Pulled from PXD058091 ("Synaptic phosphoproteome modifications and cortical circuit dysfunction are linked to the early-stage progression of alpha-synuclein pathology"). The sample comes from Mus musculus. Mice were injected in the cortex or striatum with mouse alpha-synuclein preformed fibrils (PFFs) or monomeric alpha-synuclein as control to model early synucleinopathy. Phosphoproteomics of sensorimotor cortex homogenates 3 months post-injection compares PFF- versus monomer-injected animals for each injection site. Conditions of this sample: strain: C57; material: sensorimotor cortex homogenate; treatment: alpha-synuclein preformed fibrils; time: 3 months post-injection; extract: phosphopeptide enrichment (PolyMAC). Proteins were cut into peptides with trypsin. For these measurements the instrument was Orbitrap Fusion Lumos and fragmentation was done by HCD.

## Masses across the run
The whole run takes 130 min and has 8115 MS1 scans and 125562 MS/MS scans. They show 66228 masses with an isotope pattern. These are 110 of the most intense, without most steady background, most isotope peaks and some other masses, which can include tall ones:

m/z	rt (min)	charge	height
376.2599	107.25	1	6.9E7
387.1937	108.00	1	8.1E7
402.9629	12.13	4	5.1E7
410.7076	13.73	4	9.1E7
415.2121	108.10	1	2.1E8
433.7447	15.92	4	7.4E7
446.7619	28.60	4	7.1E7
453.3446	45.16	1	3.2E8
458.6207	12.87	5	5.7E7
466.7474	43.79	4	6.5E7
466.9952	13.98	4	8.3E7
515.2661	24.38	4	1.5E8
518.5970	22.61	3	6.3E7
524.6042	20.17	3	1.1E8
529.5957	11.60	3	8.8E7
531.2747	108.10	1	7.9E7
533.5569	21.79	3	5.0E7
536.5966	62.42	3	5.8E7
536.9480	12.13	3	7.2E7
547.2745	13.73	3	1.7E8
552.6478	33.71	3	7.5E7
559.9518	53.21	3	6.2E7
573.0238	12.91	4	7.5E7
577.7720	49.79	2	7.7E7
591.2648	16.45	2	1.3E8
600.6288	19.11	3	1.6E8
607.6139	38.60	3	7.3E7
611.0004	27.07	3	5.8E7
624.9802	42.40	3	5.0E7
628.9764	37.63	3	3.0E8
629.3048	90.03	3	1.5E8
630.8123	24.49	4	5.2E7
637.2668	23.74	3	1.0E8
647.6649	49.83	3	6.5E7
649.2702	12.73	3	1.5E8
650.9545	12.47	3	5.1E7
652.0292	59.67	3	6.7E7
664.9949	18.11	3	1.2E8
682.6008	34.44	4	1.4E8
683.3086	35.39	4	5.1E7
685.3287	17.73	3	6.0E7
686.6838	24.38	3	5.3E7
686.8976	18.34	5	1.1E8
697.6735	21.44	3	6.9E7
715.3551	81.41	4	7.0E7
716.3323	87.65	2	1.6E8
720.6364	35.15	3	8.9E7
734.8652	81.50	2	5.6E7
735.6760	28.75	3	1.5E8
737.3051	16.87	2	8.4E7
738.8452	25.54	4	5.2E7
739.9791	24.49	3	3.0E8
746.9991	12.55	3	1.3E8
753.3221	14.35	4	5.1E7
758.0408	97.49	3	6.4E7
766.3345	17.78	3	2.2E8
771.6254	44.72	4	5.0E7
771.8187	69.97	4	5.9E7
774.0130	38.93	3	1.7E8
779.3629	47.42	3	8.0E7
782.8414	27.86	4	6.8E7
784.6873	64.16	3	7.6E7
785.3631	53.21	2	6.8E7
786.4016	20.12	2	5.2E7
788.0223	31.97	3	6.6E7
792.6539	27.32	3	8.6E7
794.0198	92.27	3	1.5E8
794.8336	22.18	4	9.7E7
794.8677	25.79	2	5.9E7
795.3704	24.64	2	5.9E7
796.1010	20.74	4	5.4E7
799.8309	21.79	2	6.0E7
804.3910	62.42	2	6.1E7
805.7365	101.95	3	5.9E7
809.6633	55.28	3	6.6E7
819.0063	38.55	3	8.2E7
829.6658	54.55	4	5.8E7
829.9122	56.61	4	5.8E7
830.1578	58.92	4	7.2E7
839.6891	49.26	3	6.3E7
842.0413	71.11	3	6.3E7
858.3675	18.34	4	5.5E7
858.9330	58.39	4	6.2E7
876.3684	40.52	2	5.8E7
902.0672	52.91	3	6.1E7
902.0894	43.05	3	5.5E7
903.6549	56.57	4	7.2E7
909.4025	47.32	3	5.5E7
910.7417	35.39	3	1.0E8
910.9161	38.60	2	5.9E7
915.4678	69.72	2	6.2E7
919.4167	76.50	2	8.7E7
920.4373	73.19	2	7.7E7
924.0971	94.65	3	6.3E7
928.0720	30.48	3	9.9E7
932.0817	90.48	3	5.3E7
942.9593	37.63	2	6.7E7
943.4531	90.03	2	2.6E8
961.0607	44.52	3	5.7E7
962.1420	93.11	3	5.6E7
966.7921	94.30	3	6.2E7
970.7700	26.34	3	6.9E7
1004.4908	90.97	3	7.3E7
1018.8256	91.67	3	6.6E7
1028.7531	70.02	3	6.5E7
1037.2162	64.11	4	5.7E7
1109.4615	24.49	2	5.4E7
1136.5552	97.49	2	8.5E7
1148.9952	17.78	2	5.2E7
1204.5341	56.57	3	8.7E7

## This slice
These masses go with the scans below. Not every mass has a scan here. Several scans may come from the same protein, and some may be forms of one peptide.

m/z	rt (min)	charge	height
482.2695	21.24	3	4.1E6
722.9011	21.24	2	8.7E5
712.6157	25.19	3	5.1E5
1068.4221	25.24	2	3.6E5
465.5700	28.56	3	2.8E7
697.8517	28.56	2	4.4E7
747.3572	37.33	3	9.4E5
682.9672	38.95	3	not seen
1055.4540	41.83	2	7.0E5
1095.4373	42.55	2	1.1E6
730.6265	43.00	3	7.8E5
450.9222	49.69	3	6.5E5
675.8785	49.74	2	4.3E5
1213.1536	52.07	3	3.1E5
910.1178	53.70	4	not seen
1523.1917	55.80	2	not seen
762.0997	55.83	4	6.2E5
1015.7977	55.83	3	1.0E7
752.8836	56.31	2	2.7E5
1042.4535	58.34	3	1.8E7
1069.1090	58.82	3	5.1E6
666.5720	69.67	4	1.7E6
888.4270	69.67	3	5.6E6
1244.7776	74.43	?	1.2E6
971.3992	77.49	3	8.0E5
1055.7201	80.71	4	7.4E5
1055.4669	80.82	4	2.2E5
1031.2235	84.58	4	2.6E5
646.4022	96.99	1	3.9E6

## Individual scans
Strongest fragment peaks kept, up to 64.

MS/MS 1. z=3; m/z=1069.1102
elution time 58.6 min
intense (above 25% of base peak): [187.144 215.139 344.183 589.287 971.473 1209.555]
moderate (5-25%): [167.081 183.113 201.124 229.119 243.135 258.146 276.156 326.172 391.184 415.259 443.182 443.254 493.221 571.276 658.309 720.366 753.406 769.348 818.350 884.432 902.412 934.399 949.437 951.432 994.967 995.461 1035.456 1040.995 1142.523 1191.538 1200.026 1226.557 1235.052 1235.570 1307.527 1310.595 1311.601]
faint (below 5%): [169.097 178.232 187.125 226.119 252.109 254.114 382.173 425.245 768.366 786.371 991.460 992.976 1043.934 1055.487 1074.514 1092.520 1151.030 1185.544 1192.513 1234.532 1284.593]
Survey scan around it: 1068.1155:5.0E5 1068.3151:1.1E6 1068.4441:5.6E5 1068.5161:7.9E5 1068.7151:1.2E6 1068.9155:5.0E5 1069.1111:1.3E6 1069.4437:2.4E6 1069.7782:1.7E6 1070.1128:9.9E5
Peptide: TLEVVS[+79.9663]PSQS[+79.9663]VTGSAGHTPYYQS[+79.9663]PTDEK (30%) or TLEVVS[+79.9663]PSQSVTGS[+79.9663]AGHTPYYQS[+79.9663]PTDEK (30%) or TLEVVS[+79.9663]PSQSVT[+79.9663]GSAGHTPYYQS[+79.9663]PTDEK (15%) or TLEVVS[+79.9663]PS[+79.9663]QSVTGSAGHTPYYQS[+79.9663]PTDEK (10%)
Protein: Microtubule-associated protein 1B (Map1b, P14873)
Assignments, taking the likeliest candidate: [(276.156, "y2"), (391.184, "y3"), (589.287, "y5"), (1307.527, "y10"), (215.139, "b2"), (344.183, "b3"), (443.254, "b4"), (258.146, "y2-H2O"), (571.276, "y5-H2O"), (658.309, "y6-H3PO4"), (786.371, "y7-H3PO4"), (949.437, "y8-H3PO4"), (1209.555, "y10-H3PO4"), (1310.595, "y11-H3PO4"), (1043.934, "y19-H3PO4(2+)"), (1200.026, "y22-H3PO4(2+)"), (326.172, "b3-H2O"), (425.245, "b4-H2O"), (187.144, "a2"), (415.259, "a4"), (183.113, "internal VT-H2O"), (201.124, "internal VT"), (229.119, "internal EV"), (243.135, "internal LE"), (443.182, "internal PTDE"), (1311.601, "y11-H3PO4 13C")]

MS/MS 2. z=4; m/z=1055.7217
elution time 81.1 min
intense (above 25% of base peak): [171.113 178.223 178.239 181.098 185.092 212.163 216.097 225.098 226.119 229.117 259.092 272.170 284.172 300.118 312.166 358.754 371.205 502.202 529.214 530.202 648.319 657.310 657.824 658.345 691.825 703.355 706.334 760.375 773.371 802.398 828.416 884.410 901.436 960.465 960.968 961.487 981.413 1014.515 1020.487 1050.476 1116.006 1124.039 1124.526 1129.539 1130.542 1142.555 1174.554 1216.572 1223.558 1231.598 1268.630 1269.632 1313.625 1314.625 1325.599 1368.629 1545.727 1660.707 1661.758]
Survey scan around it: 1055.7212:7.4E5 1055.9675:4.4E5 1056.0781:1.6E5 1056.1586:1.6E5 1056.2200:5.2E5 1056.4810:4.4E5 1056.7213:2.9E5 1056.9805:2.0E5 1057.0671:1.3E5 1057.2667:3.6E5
Peptide: QSPDHPTLGAS[+79.9663]VLHITENGPTEVDYS[+79.9663]PSDIQDSSLSHK via the M+1 peak (30%) or QSPDHPT[+79.9663]LGASVLHITENGPTEVDYS[+79.9663]PSDIQDSSLSHK via the M+1 peak (20%) or QSPDHPTLGASVLHITENGPT[+79.9663]EVDYS[+79.9663]PSDIQDSSLSHK via the M+1 peak (10%) or QSPDHPTLGASVLHIT[+79.9663]ENGPTEVDYS[+79.9663]PSDIQDSSLSHK via the M+1 peak (10%)
Protein: Microtubule-associated protein 1B (Map1b, P14873), if the peptide is right
Assignments, taking the likeliest candidate: [(284.172, "y2"), (371.205, "y3"), (658.345, "y6"), (773.371, "y7"), (901.436, "y8"), (1014.515, "y9"), (1129.539, "y10"), (1216.572, "y11"), (1313.625, "y12"), (657.310, "y12(2+)"), (216.097, "b2"), (884.410, "y8-NH3"), (648.319, "y12-H2O(2+)"), (691.825, "y13-H3PO4(2+)"), (1545.727, "y14-H3PO4"), (1660.707, "y15-H3PO4"), (300.118, "internal SPD"), (1130.542, "y10 13C"), (1314.625, "y12 13C")]

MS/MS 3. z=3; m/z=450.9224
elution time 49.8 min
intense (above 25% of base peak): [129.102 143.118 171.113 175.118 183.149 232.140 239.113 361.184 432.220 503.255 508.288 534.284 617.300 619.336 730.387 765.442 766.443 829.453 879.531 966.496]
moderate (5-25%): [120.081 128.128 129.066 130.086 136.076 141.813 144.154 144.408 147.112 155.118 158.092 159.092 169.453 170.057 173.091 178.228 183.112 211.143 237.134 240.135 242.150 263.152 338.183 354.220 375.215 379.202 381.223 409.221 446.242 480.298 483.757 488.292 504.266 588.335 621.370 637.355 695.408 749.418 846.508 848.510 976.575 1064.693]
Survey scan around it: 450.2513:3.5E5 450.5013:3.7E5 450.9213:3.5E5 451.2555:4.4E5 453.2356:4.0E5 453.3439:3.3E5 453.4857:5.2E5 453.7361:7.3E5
Peptide: LGITHVLNAAEGR (99%)
Protein: Dual specificity protein phosphatase 3 (Dusp3, Q9D7X3)
Assignments: [(175.118, "y1"), (232.140, "y2"), (361.184, "y3"), (432.220, "y4"), (503.255, "y5"), (617.300, "y6"), (730.387, "y7"), (829.453, "y8"), (966.496, "y9"), (483.757, "y9(2+)"), (534.284, "y10(2+)"), (619.336, "y12(2+)"), (171.113, "b2"), (621.370, "b6"), (848.510, "b8"), (158.092, "y1-NH3"), (143.118, "a2"), (237.134, "internal HV"), (239.113, "internal TH"), (338.183, "internal THV"), (409.221, "internal GITH")]

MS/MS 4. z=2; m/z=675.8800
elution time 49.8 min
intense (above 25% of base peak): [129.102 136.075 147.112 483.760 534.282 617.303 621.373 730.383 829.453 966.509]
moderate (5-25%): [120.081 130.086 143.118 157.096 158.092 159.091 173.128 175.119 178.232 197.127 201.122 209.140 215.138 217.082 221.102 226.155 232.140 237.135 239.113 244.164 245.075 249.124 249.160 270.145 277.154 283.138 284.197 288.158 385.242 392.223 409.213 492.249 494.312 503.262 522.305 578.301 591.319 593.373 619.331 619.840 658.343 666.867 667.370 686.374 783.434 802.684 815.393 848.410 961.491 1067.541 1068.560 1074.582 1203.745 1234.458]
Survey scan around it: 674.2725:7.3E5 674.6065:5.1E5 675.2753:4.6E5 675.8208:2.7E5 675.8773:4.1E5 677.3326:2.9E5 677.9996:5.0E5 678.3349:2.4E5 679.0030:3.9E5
Same neutral mass as scan 3, at another charge and at about the same time. The peaks in common include scan 3's y5, y6, y7, y8, y9, y9(2+), y10(2+) and y12(2+).
Peptide: LGITHVLNAAEGR (99%)
Protein: Dual specificity protein phosphatase 3 (Dusp3, Q9D7X3)
Assignments: [(175.119, "y1"), (232.140, "y2"), (503.262, "y5"), (617.303, "y6"), (730.383, "y7"), (829.453, "y8"), (966.509, "y9"), (483.760, "y9(2+)"), (1067.541, "y10"), (534.282, "y10(2+)"), (619.331, "y12(2+)"), (284.197, "b3"), (385.242, "b4"), (522.305, "b5"), (621.373, "b6"), (158.092, "y1-NH3"), (143.118, "a2"), (494.312, "a5"), (593.373, "a6"), (666.867, "p-H2O(2+)"), (667.370, "p-NH3(2+)"), (197.127, "internal IT-H2O"), (209.140, "internal HV-CO"), (215.138, "internal IT"), (221.102, "internal TH-H2O"), (237.135, "internal HV"), (239.113, "internal TH")]

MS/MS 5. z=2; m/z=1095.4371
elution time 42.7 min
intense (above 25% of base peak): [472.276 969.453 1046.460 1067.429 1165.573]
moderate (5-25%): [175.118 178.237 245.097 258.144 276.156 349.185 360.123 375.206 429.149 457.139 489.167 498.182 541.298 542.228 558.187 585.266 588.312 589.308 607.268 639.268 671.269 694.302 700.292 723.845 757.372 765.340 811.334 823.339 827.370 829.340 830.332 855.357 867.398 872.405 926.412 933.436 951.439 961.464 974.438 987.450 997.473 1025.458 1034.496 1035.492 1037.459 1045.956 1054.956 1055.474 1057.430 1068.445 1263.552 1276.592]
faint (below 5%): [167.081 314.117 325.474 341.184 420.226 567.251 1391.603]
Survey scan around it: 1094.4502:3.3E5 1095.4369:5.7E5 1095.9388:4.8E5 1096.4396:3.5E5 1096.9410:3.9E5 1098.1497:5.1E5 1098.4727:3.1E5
Peptide: ASLS[+79.9663]PM[+15.9949]DEPVPDSES[+79.9663]PVEK (90%) or AS[+79.9663]LSPM[+15.9949]DEPVPDSES[+79.9663]PVEK (10%)
Protein: Microtubule-associated protein 1B (Map1b, P14873)
Assignments, taking the likeliest candidate: [(276.156, "y2"), (472.276, "y4"), (855.357, "y7"), (1067.429, "y9"), (1263.552, "y11"), (258.144, "y2-H2O"), (541.298, "y5-H3PO4"), (757.372, "y7-H3PO4"), (872.405, "y8-H3PO4"), (969.453, "y9-H3PO4"), (1165.573, "y11-H3PO4"), (827.370, "y15-H3PO4(2+)"), (341.184, "b4-H3PO4"), (585.266, "b6-H3PO4"), (700.292, "b7-H3PO4"), (829.340, "b8-H3PO4"), (1025.458, "b10-H3PO4"), (245.097, "internal PM[+15.9949]"), (360.123, "internal PM[+15.9949]D"), (489.167, "internal PM[+15.9949]DE")]

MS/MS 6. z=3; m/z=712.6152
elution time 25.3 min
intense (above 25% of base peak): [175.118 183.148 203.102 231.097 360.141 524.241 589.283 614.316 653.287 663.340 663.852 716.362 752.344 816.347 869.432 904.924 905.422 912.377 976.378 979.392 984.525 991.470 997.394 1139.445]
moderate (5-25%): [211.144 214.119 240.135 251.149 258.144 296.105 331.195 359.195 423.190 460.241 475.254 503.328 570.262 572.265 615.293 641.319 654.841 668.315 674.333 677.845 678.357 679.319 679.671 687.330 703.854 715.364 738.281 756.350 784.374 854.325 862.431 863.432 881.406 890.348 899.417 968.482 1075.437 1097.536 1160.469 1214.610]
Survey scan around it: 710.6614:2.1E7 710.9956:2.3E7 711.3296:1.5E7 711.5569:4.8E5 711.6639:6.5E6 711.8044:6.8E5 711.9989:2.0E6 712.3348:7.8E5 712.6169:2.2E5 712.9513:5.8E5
Peptide: TTRS[+79.9663]PDTSAYC[+57.0215]YETM[+15.9949]EK (85%) or T[+79.9663]TRSPDTSAYC[+57.0215]YETM[+15.9949]EK (5%)
Protein: Microtubule-associated protein 1B (Map1b, P14873)
Assignments, taking the likeliest candidate: [(423.190, "y3"), (524.241, "y4"), (653.287, "y5"), (816.347, "y6"), (976.378, "y7"), (1139.445, "y8"), (203.102, "b2"), (738.281, "b6"), (997.394, "b9"), (1160.469, "b10"), (258.144, "y2-H2O"), (359.195, "y3-CH4SO"), (460.241, "y4-CH4SO"), (589.283, "y5-CH4SO"), (752.344, "y6-CH4SO"), (912.377, "y7-CH4SO"), (1075.437, "y8-CH4SO"), (899.417, "b9-H3PO4"), (979.392, "b9-H2O")]

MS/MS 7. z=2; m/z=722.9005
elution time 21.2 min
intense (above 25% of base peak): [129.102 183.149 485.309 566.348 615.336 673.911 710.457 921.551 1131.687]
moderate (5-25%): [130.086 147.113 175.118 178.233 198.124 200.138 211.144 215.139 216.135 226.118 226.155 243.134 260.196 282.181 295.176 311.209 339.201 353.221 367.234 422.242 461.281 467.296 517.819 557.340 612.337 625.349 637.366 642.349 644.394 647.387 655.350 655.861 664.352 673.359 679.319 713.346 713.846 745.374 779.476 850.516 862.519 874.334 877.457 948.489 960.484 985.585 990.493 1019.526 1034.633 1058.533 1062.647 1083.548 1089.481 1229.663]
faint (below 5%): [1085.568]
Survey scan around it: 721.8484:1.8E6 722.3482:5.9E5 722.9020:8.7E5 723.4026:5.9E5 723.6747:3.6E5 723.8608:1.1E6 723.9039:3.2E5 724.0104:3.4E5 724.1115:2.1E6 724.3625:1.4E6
Peptide: SKPLAAS[+79.9663]PKPGALK (99%)
Protein: Microtubule-associated protein 1B (Map1b, P14873)
Assignments: [(147.113, "y1"), (260.196, "y2"), (485.309, "y5"), (710.457, "y7"), (877.457, "y8"), (948.489, "y9"), (1019.526, "y10"), (1229.663, "y12"), (615.336, "y12(2+)"), (216.135, "b2"), (960.484, "b9"), (129.102, "y1-H2O"), (130.086, "y1-NH3"), (779.476, "y8-H3PO4"), (850.516, "y9-H3PO4"), (921.551, "y10-H3PO4"), (461.281, "y10-H3PO4(2+)"), (1034.633, "y11-H3PO4"), (517.819, "y11-H3PO4(2+)"), (1131.687, "y12-H3PO4"), (566.348, "y12-H3PO4(2+)"), (198.124, "b2-H2O"), (295.176, "b3-H2O"), (637.366, "b7-H3PO4"), (862.519, "b9-H3PO4"), (673.911, "p-H3PO4(2+)"), (183.149, "internal PL-CO"), (211.144, "internal PL"), (226.118, "internal PGA"), (226.155, "internal KP"), (282.181, "internal PLA"), (339.201, "internal PGAL")]

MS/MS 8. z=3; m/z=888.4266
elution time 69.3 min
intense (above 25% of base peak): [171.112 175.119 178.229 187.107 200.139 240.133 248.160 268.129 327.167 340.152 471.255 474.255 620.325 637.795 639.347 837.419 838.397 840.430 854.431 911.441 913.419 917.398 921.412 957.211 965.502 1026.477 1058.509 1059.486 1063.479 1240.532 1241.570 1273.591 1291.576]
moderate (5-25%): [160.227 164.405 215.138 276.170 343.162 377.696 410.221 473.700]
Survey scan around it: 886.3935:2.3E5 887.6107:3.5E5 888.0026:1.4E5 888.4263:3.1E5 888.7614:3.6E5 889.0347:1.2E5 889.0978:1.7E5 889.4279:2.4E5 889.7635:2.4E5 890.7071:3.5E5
Peptide: KLGGDVS[+79.9663]PTQIDVSQFGSFKEDTK (90%)
Protein: Microtubule-associated protein 1B (Map1b, P14873)
Assignments: [(248.160, "y2"), (620.325, "y5"), (854.431, "y7"), (911.441, "y8"), (1058.509, "y9"), (1273.591, "y11"), (471.255, "b5"), (1063.479, "b10"), (1291.576, "b12"), (639.347, "b7-H3PO4"), (917.398, "b9-H2O"), (965.502, "b10-H3PO4"), (637.795, "b12-NH3(2+)"), (171.112, "internal LG"), (187.107, "internal VS"), (276.170, "internal FK"), (327.167, "internal PTQ"), (343.162, "internal LGGD")]

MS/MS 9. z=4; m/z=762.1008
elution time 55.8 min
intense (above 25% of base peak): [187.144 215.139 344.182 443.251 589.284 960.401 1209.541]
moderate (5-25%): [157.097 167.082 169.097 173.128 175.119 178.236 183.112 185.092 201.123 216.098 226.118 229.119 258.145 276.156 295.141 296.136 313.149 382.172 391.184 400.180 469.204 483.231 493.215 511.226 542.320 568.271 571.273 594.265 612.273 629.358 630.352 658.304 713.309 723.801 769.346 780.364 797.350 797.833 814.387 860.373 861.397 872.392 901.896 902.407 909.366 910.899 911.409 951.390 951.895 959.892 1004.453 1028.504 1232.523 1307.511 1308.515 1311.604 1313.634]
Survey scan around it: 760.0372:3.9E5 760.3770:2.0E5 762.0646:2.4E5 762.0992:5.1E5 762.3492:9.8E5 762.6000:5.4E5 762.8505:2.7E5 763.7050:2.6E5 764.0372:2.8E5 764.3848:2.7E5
Peptide: TLEVVSPSQSVTGSAGHTPYYQS[+79.9663]PTDEK (90%)
Protein: Microtubule-associated protein 1B (Map1b, P14873)
Assignments: [(276.156, "y2"), (391.184, "y3"), (589.284, "y5"), (295.141, "y5(2+)"), (1307.511, "y10"), (909.366, "y16(2+)"), (959.892, "y17(2+)"), (215.139, "b2"), (344.182, "b3"), (443.251, "b4"), (542.320, "b5"), (629.358, "b6"), (258.145, "y2-H2O"), (571.273, "y5-H2O"), (658.304, "y6-H3PO4"), (1209.541, "y10-H3PO4"), (860.373, "y16-H3PO4(2+)"), (910.899, "y17-H3PO4(2+)"), (951.390, "y17-NH3(2+)"), (187.144, "a2"), (157.097, "internal SP-CO"), (167.082, "internal SP-H2O"), (173.128, "internal VT-CO"), (183.112, "internal VT-H2O"), (185.092, "internal SP"), (201.123, "internal VT"), (216.098, "internal SQ"), (229.119, "internal EV"), (296.136, "internal GHT"), (313.149, "internal PSQ"), (400.180, "internal SPSQ"), (951.895, "y17-NH3(2+) 13C"), (960.401, "y17(2+) 13C"), (1308.515, "y10 13C")]

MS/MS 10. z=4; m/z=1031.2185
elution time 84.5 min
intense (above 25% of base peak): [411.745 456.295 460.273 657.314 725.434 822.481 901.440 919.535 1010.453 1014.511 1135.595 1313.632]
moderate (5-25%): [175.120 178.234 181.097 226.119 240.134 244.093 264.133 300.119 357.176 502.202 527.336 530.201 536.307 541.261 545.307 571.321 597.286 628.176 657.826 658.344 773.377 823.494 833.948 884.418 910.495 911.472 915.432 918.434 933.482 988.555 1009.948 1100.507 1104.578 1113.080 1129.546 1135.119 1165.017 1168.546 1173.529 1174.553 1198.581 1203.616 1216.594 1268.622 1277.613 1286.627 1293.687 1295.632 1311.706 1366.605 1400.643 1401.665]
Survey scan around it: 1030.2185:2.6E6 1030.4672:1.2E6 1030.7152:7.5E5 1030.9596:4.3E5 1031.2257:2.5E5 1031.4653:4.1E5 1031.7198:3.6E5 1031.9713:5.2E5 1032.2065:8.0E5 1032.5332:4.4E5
Peptide: [-17.0265]-QS[+79.9663]PDHPTLGASVLHITENGPTEVDYSPSDIQDSSLSHK (90%)
Protein: Microtubule-associated protein 1B (Map1b, P14873)
Assignments: [(571.321, "y5"), (658.344, "y6"), (773.377, "y7"), (901.440, "y8"), (1014.511, "y9"), (1129.546, "y10"), (1216.594, "y11"), (1313.632, "y12"), (657.314, "y12(2+)"), (1400.643, "y13"), (628.176, "b5"), (1366.605, "b13"), (884.418, "y8-NH3"), (1198.581, "y11-H2O"), (1295.632, "y12-H2O"), (530.201, "b5-H3PO4"), (1268.622, "b13-H3PO4"), (300.119, "internal PSD"), (357.176, "internal DIQ"), (541.261, "internal PSDIQ")]

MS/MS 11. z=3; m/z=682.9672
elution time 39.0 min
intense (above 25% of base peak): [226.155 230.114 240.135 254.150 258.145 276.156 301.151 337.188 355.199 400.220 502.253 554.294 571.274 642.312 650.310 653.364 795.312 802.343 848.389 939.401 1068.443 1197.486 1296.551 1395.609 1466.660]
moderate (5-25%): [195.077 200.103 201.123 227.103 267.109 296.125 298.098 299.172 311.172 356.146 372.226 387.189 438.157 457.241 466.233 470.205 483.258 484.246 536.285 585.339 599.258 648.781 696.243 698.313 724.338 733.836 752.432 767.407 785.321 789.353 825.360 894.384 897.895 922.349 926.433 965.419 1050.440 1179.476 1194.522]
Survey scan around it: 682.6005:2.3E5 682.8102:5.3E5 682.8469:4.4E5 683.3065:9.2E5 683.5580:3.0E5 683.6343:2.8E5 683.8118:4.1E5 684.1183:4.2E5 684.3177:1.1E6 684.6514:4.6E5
Peptide: PGVTQAVVEEHC[+57.0215]AS[+79.9663]PEEK (99%)
Protein: Microtubule-associated protein 1B (Map1b, P14873)
Assignments: [(276.156, "y2"), (502.253, "y4"), (254.150, "b3"), (355.199, "b4"), (483.258, "b5"), (554.294, "b6"), (653.364, "b7"), (752.432, "b8"), (258.145, "y2-H2O"), (387.189, "y3-H2O"), (484.246, "y4-H2O"), (571.274, "y5-H3PO4"), (642.312, "y6-H3PO4"), (802.343, "y7-H3PO4"), (939.401, "y8-H3PO4"), (470.205, "y8-H3PO4(2+)"), (1068.443, "y9-H3PO4"), (1197.486, "y10-H3PO4"), (1296.551, "y11-H3PO4"), (648.781, "y11-H3PO4(2+)"), (698.313, "y12-H3PO4(2+)"), (1466.660, "y13-H3PO4"), (733.836, "y13-H3PO4(2+)"), (848.389, "y15-H3PO4(2+)"), (926.433, "y17-H3PO4(2+)"), (337.188, "b4-H2O"), (466.233, "b5-NH3"), (536.285, "b6-H2O"), (724.338, "b14-H3PO4(2+)"), (226.155, "a3"), (650.310, "p-H3PO4(3+)"), (200.103, "internal QA"), (201.123, "internal VT"), (227.103, "internal PE"), (230.114, "internal TQ"), (267.109, "internal EH"), (298.098, "internal HC[+57.0215]"), (299.172, "internal QAV"), (301.151, "internal TQA"), (356.146, "internal PEE"), (400.220, "internal VTQA")]

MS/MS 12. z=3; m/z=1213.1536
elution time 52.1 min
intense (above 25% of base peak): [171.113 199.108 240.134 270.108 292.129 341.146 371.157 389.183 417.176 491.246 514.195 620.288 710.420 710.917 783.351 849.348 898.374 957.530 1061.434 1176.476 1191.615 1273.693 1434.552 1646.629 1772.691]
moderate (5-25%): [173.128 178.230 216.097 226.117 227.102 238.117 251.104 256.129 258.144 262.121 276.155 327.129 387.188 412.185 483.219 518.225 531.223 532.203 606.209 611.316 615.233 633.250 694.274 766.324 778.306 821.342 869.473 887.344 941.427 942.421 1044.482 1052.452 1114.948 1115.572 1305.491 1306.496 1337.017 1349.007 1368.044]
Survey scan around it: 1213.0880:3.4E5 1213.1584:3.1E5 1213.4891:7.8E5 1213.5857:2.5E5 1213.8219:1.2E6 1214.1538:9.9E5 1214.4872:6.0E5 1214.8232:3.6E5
Peptide: TPGDFNYAYQKPENAAGS[+79.9663]PDEEDYDYESQEK (98%)
Protein: Microtubule-associated protein 1B (Map1b, P14873)
Assignments: [(276.155, "y2"), (491.246, "y4"), (620.288, "y5"), (783.351, "y6"), (898.374, "y7"), (1061.434, "y8"), (531.223, "y8(2+)"), (1176.476, "y9"), (1434.552, "y11"), (1646.629, "y13"), (199.108, "b2"), (256.129, "b3"), (371.157, "b4"), (518.225, "b5"), (258.144, "y2-H2O"), (387.188, "y3-NH3"), (766.324, "y6-NH3"), (238.117, "b3-H2O"), (778.306, "b7-NH3"), (849.348, "b8-NH3"), (171.113, "a2"), (216.097, "internal SQ"), (227.102, "internal PE"), (270.108, "internal PGD"), (292.129, "internal YQ"), (341.146, "internal PEN"), (412.185, "internal PENA"), (417.176, "internal PGDF"), (483.219, "internal PENAA")]

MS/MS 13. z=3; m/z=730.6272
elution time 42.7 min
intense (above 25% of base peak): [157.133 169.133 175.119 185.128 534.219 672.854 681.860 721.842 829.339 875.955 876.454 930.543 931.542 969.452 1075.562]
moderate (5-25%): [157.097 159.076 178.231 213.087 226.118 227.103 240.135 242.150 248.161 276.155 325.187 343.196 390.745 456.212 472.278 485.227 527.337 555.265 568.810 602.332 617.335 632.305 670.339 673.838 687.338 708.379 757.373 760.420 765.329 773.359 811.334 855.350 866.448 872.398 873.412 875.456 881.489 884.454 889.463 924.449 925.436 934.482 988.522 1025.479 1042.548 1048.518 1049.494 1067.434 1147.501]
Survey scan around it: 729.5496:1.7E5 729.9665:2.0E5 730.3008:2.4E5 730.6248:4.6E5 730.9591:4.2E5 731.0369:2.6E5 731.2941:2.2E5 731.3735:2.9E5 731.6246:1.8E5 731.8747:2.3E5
Same neutral mass as scan 5, in a different charge state and at about the same time. Shared peaks include that scan's y2, y4, y7 and y9.
Peptide: ASLS[+79.9663]PM[+15.9949]DEPVPDSES[+79.9663]PVEK (80%) or ASLS[+79.9663]PM[+15.9949]DEPVPDS[+79.9663]ESPVEK (5%)
Protein: Microtubule-associated protein 1B (Map1b, P14873)
Assignments, taking the likeliest candidate: [(276.155, "y2"), (472.278, "y4"), (855.350, "y7"), (1067.434, "y9"), (534.219, "y9(2+)"), (159.076, "b2"), (670.339, "y6-H3PO4"), (757.373, "y7-H3PO4"), (872.398, "y8-H3PO4"), (969.452, "y9-H3PO4"), (485.227, "y9-H3PO4(2+)"), (829.339, "b8-H3PO4")]

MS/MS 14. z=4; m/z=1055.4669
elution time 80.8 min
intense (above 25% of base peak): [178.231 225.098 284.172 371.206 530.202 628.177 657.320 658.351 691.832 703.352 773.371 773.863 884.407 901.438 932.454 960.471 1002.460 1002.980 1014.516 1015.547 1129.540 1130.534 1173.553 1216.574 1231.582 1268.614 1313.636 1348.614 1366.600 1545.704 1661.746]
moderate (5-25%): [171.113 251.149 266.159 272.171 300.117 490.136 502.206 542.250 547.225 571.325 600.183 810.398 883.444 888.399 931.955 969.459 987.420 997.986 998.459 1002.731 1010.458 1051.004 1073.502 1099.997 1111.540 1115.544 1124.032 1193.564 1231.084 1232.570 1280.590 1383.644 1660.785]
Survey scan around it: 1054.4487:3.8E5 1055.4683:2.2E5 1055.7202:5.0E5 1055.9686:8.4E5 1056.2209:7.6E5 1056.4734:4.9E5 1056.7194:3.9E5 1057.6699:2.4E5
Against scan 10, the neutral mass is about 96.99 Da heavier. Shared peaks include scan 10's y6, y7, y8, y9, y10, y11, y12 and y12(2+).
Peptide: QS[+79.9663]PDHPTLGASVLHITENGPTEVDYS[+79.9663]PSDIQDSSLSHK (85%)
Protein: Microtubule-associated protein 1B (Map1b, P14873)
Assignments: [(284.172, "y2"), (371.206, "y3"), (571.325, "y5"), (658.351, "y6"), (773.371, "y7"), (901.438, "y8"), (1014.516, "y9"), (1129.540, "y10"), (1216.574, "y11"), (1313.636, "y12"), (657.320, "y12(2+)"), (1383.644, "b13"), (932.454, "b17(2+)"), (1231.084, "b23(2+)"), (266.159, "y2-H2O"), (883.444, "y8-H2O"), (884.407, "y8-NH3"), (1111.540, "y10-H2O"), (691.832, "y13-H3PO4(2+)"), (1545.704, "y14-H3PO4"), (490.136, "b4-H2O"), (547.225, "b5-H3PO4"), (628.177, "b5-NH3"), (1073.502, "b11-H3PO4"), (1366.600, "b13-NH3"), (171.113, "internal LG"), (225.098, "internal SH"), (251.149, "internal LH"), (300.117, "internal PSD"), (542.250, "internal PTEVD"), (1130.534, "y10 13C"), (1231.582, "b23(2+) 13C")]

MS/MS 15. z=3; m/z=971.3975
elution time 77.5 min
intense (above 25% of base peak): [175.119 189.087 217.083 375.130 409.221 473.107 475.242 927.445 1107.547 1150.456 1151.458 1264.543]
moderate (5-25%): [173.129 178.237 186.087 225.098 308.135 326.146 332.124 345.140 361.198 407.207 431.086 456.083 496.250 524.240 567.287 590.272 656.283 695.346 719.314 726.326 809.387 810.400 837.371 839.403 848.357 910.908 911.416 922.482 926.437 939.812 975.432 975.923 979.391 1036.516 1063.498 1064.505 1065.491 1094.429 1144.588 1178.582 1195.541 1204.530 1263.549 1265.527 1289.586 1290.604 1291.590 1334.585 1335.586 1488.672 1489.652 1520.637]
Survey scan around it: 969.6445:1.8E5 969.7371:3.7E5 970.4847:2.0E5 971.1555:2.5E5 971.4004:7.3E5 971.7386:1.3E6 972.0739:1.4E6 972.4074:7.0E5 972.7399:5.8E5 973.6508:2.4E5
Peptide: SEQSSM[+15.9949]SIEFGQES[+79.9663]PEHSLAMDFSR (70%) or SEQSS[+79.9663]M[+15.9949]SIEFGQESPEHSLAMDFSR (10%) or SEQS[+79.9663]SM[+15.9949]SIEFGQESPEHSLAMDFSR (5%) or SEQSSM[+15.9949]S[+79.9663]IEFGQESPEHSLAMDFSR (5%)
Protein: Microtubule-associated protein 1B (Map1b, P14873)
Assignments, taking the likeliest candidate: [(175.119, "y1"), (409.221, "y3"), (524.240, "y4"), (726.326, "y6"), (839.403, "y7"), (926.437, "y8"), (1063.498, "y9"), (1289.586, "y11"), (217.083, "b2"), (345.140, "b3"), (848.357, "b8-H2O"), (1263.549, "b12-CH4SO"), (189.087, "a2"), (927.445, "y8 13C")]

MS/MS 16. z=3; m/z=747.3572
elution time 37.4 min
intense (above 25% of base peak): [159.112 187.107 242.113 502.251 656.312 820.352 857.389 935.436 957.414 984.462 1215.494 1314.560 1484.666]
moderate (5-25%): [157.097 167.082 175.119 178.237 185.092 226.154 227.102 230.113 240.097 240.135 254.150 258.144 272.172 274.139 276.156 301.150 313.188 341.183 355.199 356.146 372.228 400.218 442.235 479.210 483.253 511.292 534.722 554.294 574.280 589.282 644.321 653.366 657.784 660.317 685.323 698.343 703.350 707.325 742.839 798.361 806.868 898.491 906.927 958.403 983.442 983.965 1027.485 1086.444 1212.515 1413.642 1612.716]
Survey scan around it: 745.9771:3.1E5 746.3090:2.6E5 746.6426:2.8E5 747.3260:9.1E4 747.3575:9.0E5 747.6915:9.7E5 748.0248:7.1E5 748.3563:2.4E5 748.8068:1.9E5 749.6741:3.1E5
Peptide: SVSPGVTQAVVEEHC[+57.0215]ASPEEK (99%)
Protein: Microtubule-associated protein 1B (Map1b, P14873)
Assignments: [(276.156, "y2"), (502.251, "y4"), (589.282, "y5"), (660.317, "y6"), (820.352, "y7"), (957.414, "y8"), (479.210, "y8(2+)"), (1086.444, "y9"), (1215.494, "y10"), (1314.560, "y11"), (657.784, "y11(2+)"), (1413.642, "y12"), (707.325, "y12(2+)"), (1484.666, "y13"), (742.839, "y13(2+)"), (1612.716, "y14"), (806.868, "y14(2+)"), (857.389, "y15(2+)"), (906.927, "y16(2+)"), (935.436, "y17(2+)"), (983.965, "y18(2+)"), (656.312, "y18(3+)"), (1027.485, "y19(2+)"), (685.323, "y19(3+)"), (187.107, "b2"), (274.139, "b3"), (258.144, "y2-H2O"), (534.722, "y9-H2O(2+)"), (798.361, "y14-NH3(2+)"), (159.112, "a2"), (157.097, "internal GV"), (167.082, "internal SP-H2O"), (185.092, "internal SP"), (227.102, "internal PE"), (230.113, "internal TQ"), (242.113, "internal SPG"), (254.150, "internal PGV"), (301.150, "internal TQA"), (341.183, "internal VSPG"), (355.199, "internal PGVT"), (356.146, "internal PEE"), (400.218, "internal VTQA"), (483.253, "internal PGVTQ"), (554.294, "internal PGVTQA"), (984.462, "y18(2+) 13C")]

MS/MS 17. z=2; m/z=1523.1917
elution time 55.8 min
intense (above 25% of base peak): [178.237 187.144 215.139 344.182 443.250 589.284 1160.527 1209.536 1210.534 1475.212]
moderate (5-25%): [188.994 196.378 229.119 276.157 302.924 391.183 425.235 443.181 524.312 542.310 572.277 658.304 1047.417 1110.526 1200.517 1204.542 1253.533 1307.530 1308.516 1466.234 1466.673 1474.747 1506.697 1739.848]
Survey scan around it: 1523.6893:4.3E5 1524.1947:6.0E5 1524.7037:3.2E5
The same neutral mass as scan 9, at another charge and at about the same time. The peaks in common include that scan's b2, b3, b4, y2, y3, y5 and y10.
Peptide: TLEVVSPSQSVTGSAGHTPYYQS[+79.9663]PTDEK (90%)
Protein: Microtubule-associated protein 1B (Map1b, P14873)
Assignments: [(276.157, "y2"), (391.183, "y3"), (589.284, "y5"), (1047.417, "y8"), (1307.530, "y10"), (215.139, "b2"), (344.182, "b3"), (443.250, "b4"), (658.304, "y6-H3PO4"), (1209.536, "y10-H3PO4"), (1200.517, "y22-NH3(2+)"), (425.235, "b4-H2O"), (524.312, "b5-H2O"), (187.144, "a2"), (229.119, "internal EV"), (443.181, "internal PTDE"), (1210.534, "y10-H3PO4 13C")]

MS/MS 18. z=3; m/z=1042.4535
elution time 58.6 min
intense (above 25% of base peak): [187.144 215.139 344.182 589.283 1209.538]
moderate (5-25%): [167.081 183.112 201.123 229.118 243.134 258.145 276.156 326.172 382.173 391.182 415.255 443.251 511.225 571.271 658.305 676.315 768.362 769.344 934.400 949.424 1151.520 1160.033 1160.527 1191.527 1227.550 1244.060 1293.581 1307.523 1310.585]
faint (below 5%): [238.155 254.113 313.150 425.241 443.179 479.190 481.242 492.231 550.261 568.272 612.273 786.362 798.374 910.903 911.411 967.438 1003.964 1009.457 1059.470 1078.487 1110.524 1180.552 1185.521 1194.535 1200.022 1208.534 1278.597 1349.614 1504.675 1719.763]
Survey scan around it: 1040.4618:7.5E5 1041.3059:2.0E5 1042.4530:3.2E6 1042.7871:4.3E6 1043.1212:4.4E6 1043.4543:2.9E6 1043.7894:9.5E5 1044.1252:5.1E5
Relative to scan 9, this peptide measures about 79.96 Da heavier. The peaks in common include scan 9's b2, b3, b4, y2, y3, y5 and y10.
Peptide: TLEVVS[+79.9663]PSQSVTGSAGHTPYYQS[+79.9663]PTDEK (70%) or TLEVVS[+79.9663]PSQSVTGSAGHT[+79.9663]PYYQSPTDEK (20%)
Protein: Microtubule-associated protein 1B (Map1b, P14873)
Assignments, taking the likeliest candidate: [(276.156, "y2"), (391.182, "y3"), (492.231, "y4"), (589.283, "y5"), (1307.523, "y10"), (215.139, "b2"), (344.182, "b3"), (443.251, "b4"), (258.145, "y2-H2O"), (571.271, "y5-H2O"), (658.305, "y6-H3PO4"), (786.362, "y7-H3PO4"), (949.424, "y8-H3PO4"), (1209.538, "y10-H3PO4"), (1310.585, "y11-H3PO4"), (1504.675, "y13-H3PO4"), (1719.763, "y16-H3PO4"), (910.903, "y17-H3PO4(2+)"), (1003.964, "y19-H3PO4(2+)"), (1160.033, "y22-H3PO4(2+)"), (1200.022, "y22-H2O(2+)"), (326.172, "b3-H2O"), (425.241, "b4-H2O"), (187.144, "a2"), (415.255, "a4"), (183.112, "internal VT-H2O"), (201.123, "internal VT"), (229.118, "internal EV"), (243.134, "internal LE"), (313.150, "internal PSQ"), (443.179, "internal PTDE"), (911.411, "y17-H3PO4(2+) 13C"), (1160.527, "y22-H3PO4(2+) 13C")]

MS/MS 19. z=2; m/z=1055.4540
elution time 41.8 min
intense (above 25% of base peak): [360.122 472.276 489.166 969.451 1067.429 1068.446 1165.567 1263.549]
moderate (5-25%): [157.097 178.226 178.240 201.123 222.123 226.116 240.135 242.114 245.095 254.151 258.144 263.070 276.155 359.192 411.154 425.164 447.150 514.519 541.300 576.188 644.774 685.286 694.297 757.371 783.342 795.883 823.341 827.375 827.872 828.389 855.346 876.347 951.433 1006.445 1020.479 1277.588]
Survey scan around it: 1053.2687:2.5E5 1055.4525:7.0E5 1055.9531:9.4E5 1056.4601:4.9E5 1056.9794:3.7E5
Against scan 5, this peptide measures about 79.97 Da lighter. Shared peaks include scan 5's y2, y4, y7, y9 and y11.
Peptide: ASLSPM[+15.9949]DEPVPDSES[+79.9663]PVEK (85%)
Protein: Microtubule-associated protein 1B (Map1b, P14873)
Assignments: [(276.155, "y2"), (472.276, "y4"), (855.346, "y7"), (1067.429, "y9"), (1263.549, "y11"), (359.192, "b4"), (258.144, "y2-H2O"), (541.300, "y5-H3PO4"), (757.371, "y7-H3PO4"), (969.451, "y9-H3PO4"), (1165.567, "y11-H3PO4"), (827.375, "y15-H3PO4(2+)"), (254.151, "b3-H2O"), (201.123, "internal SL"), (245.095, "internal PM[+15.9949]"), (263.070, "internal M[+15.9949]D"), (360.122, "internal PM[+15.9949]D"), (489.166, "internal PM[+15.9949]DE"), (685.286, "internal PM[+15.9949]DEPV"), (827.872, "y15-H3PO4(2+) 13C")]

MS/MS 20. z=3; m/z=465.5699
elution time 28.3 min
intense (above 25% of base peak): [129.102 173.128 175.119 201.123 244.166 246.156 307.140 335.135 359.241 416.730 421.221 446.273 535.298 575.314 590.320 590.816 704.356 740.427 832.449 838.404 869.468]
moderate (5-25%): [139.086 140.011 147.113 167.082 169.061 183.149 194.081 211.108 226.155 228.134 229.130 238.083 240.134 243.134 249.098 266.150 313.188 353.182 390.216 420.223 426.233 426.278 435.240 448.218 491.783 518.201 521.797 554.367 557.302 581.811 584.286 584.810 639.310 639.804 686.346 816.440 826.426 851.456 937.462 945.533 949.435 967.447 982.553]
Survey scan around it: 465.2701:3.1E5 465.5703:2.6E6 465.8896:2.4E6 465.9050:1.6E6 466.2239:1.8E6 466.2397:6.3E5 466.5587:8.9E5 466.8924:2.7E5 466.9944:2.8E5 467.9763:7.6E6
Peptide: VQSLEGEKLS[+79.9663]PK (99%)
Protein: Microtubule-associated protein 1B (Map1b, P14873)
Assignments: [(147.113, "y1"), (244.166, "y2"), (838.404, "y7"), (967.447, "y8"), (584.286, "y10(2+)"), (228.134, "b2"), (129.102, "y1-H2O"), (226.155, "y2-H2O"), (313.188, "y3-H3PO4"), (554.367, "y5-H3PO4"), (740.427, "y7-H3PO4"), (869.468, "y8-H3PO4"), (949.435, "y8-H2O"), (435.240, "y8-H3PO4(2+)"), (982.553, "y9-H3PO4"), (491.783, "y9-H3PO4(2+)"), (535.298, "y10-H3PO4(2+)"), (639.310, "y11-H2O(2+)"), (639.804, "y11-NH3(2+)"), (211.108, "b2-NH3")]

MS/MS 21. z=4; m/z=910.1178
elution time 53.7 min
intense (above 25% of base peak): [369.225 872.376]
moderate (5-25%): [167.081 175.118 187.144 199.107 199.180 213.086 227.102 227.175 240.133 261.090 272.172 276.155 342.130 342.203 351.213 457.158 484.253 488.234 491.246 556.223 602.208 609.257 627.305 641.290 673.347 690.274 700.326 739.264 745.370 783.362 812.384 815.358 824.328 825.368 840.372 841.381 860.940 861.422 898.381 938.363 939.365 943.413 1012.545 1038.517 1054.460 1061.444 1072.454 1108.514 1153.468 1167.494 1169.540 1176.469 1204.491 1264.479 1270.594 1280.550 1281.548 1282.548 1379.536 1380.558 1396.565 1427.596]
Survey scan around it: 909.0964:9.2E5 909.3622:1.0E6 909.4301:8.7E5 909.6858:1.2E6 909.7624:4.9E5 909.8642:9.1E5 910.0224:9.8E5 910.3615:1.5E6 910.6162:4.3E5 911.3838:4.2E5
Peptide: TPGDFNYAYQKPENAAGS[+79.9663]PDEEDYDYESQEK (20%) or TPGDFNY[+79.9663]AYQKPENAAGSPDEEDYDYESQEK (20%) or TPGDFNYAY[+79.9663]QKPENAAGSPDEEDYDYESQEK (15%)
Protein: Microtubule-associated protein 1B (Map1b, P14873), if the peptide is right
Assignments, taking the likeliest candidate: [(276.155, "y2"), (491.246, "y4"), (898.381, "y7"), (1061.444, "y8"), (1176.469, "y9"), (199.107, "b2"), (840.372, "b15-NH3(2+)")]

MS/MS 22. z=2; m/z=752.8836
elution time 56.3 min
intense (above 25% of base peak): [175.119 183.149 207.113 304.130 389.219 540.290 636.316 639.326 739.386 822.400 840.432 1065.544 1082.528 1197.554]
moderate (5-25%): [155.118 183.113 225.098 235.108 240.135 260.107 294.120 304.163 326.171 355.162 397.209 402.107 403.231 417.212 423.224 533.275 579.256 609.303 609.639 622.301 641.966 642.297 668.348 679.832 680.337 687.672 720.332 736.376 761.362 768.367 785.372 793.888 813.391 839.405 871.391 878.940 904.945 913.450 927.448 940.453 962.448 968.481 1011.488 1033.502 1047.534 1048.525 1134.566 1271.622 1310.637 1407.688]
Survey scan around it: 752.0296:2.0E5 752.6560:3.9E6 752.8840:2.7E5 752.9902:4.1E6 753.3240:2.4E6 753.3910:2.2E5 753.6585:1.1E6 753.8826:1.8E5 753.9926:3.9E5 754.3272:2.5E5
Peptide: PPIDAATAEPYGFR (90%)
Protein: Microtubule-associated protein 1B (Map1b, P14873)
Assignments: [(175.119, "y1"), (639.326, "y5"), (768.367, "y6"), (839.405, "y7"), (940.453, "y8"), (1011.488, "y9"), (1082.528, "y10"), (1197.554, "y11"), (1310.637, "y12"), (1407.688, "y13"), (423.224, "b4"), (622.301, "y5-NH3"), (326.171, "internal PID"), (397.209, "internal PIDA")]

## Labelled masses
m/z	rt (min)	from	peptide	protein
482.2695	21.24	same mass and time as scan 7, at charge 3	SKPLAAS[+79.9663]PKPGALK	Map1b
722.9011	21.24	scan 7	SKPLAAS[+79.9663]PKPGALK	Map1b
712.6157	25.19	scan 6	TTRS[+79.9663]PDTSAYC[+57.0215]YETM[+15.9949]EK (site uncertain)	Map1b
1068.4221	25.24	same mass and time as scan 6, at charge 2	TTRS[+79.9663]PDTSAYC[+57.0215]YETM[+15.9949]EK (site uncertain)	Map1b
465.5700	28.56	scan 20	VQSLEGEKLS[+79.9663]PK	Map1b
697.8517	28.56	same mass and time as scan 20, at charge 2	VQSLEGEKLS[+79.9663]PK	Map1b
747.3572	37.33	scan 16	SVSPGVTQAVVEEHC[+57.0215]ASPEEK	Map1b
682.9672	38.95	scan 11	PGVTQAVVEEHC[+57.0215]AS[+79.9663]PEEK	Map1b
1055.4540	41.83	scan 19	ASLSPM[+15.9949]DEPVPDSES[+79.9663]PVEK	Map1b
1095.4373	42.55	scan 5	ASLS[+79.9663]PM[+15.9949]DEPVPDSES[+79.9663]PVEK (site uncertain)	Map1b
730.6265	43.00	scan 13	ASLS[+79.9663]PM[+15.9949]DEPVPDSES[+79.9663]PVEK (site uncertain)	Map1b
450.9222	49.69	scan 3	LGITHVLNAAEGR	Dusp3
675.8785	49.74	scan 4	LGITHVLNAAEGR	Dusp3
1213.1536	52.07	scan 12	TPGDFNYAYQKPENAAGS[+79.9663]PDEEDYDYESQEK	Map1b
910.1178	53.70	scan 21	TPGDFNYAYQKPENAAGS[+79.9663]PDEEDYDYESQEK (only a guess)	Map1b, if the peptide is right
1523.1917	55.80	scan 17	TLEVVSPSQSVTGSAGHTPYYQS[+79.9663]PTDEK	Map1b
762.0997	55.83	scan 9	TLEVVSPSQSVTGSAGHTPYYQS[+79.9663]PTDEK	Map1b
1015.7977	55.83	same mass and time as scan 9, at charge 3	TLEVVSPSQSVTGSAGHTPYYQS[+79.9663]PTDEK	Map1b
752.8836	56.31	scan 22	PPIDAATAEPYGFR	Map1b
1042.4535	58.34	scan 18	TLEVVS[+79.9663]PSQSVTGSAGHTPYYQS[+79.9663]PTDEK (site uncertain)	Map1b
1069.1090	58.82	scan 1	TLEVVS[+79.9663]PSQS[+79.9663]VTGSAGHTPYYQS[+79.9663]PTDEK (site uncertain)	Map1b
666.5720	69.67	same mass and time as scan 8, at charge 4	KLGGDVS[+79.9663]PTQIDVSQFGSFKEDTK	Map1b
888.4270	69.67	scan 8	KLGGDVS[+79.9663]PTQIDVSQFGSFKEDTK	Map1b
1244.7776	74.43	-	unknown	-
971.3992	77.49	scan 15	SEQSSM[+15.9949]SIEFGQES[+79.9663]PEHSLAMDFSR (site uncertain)	Map1b
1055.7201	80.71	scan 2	QSPDHPTLGAS[+79.9663]VLHITENGPTEVDYS[+79.9663]PSDIQDSSLSHK via the M+1 peak (only a guess)	Map1b, if the peptide is right
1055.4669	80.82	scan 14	QS[+79.9663]PDHPTLGASVLHITENGPTEVDYS[+79.9663]PSDIQDSSLSHK	Map1b
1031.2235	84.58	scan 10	[-17.0265]-QS[+79.9663]PDHPTLGASVLHITENGPTEVDYSPSDIQDSSLSHK	Map1b
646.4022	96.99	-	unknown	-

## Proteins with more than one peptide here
- Scans 1, 5, 6, 7, 8, 9, 10, 11, 12, 13, 14, 15, 16, 17, 18, 19, 20 and 22: 12 peptides of Microtubule-associated protein 1B (Map1b, P14873). These scans cover residues 1291-1339, 1370-1388, 1491-1514, 1636-1698, 1766-1777, 1816-1829, 1860-1890, 2027-2043 and 2261-2274 of its 2464 residues. Scans 2 and 21 may belong here too.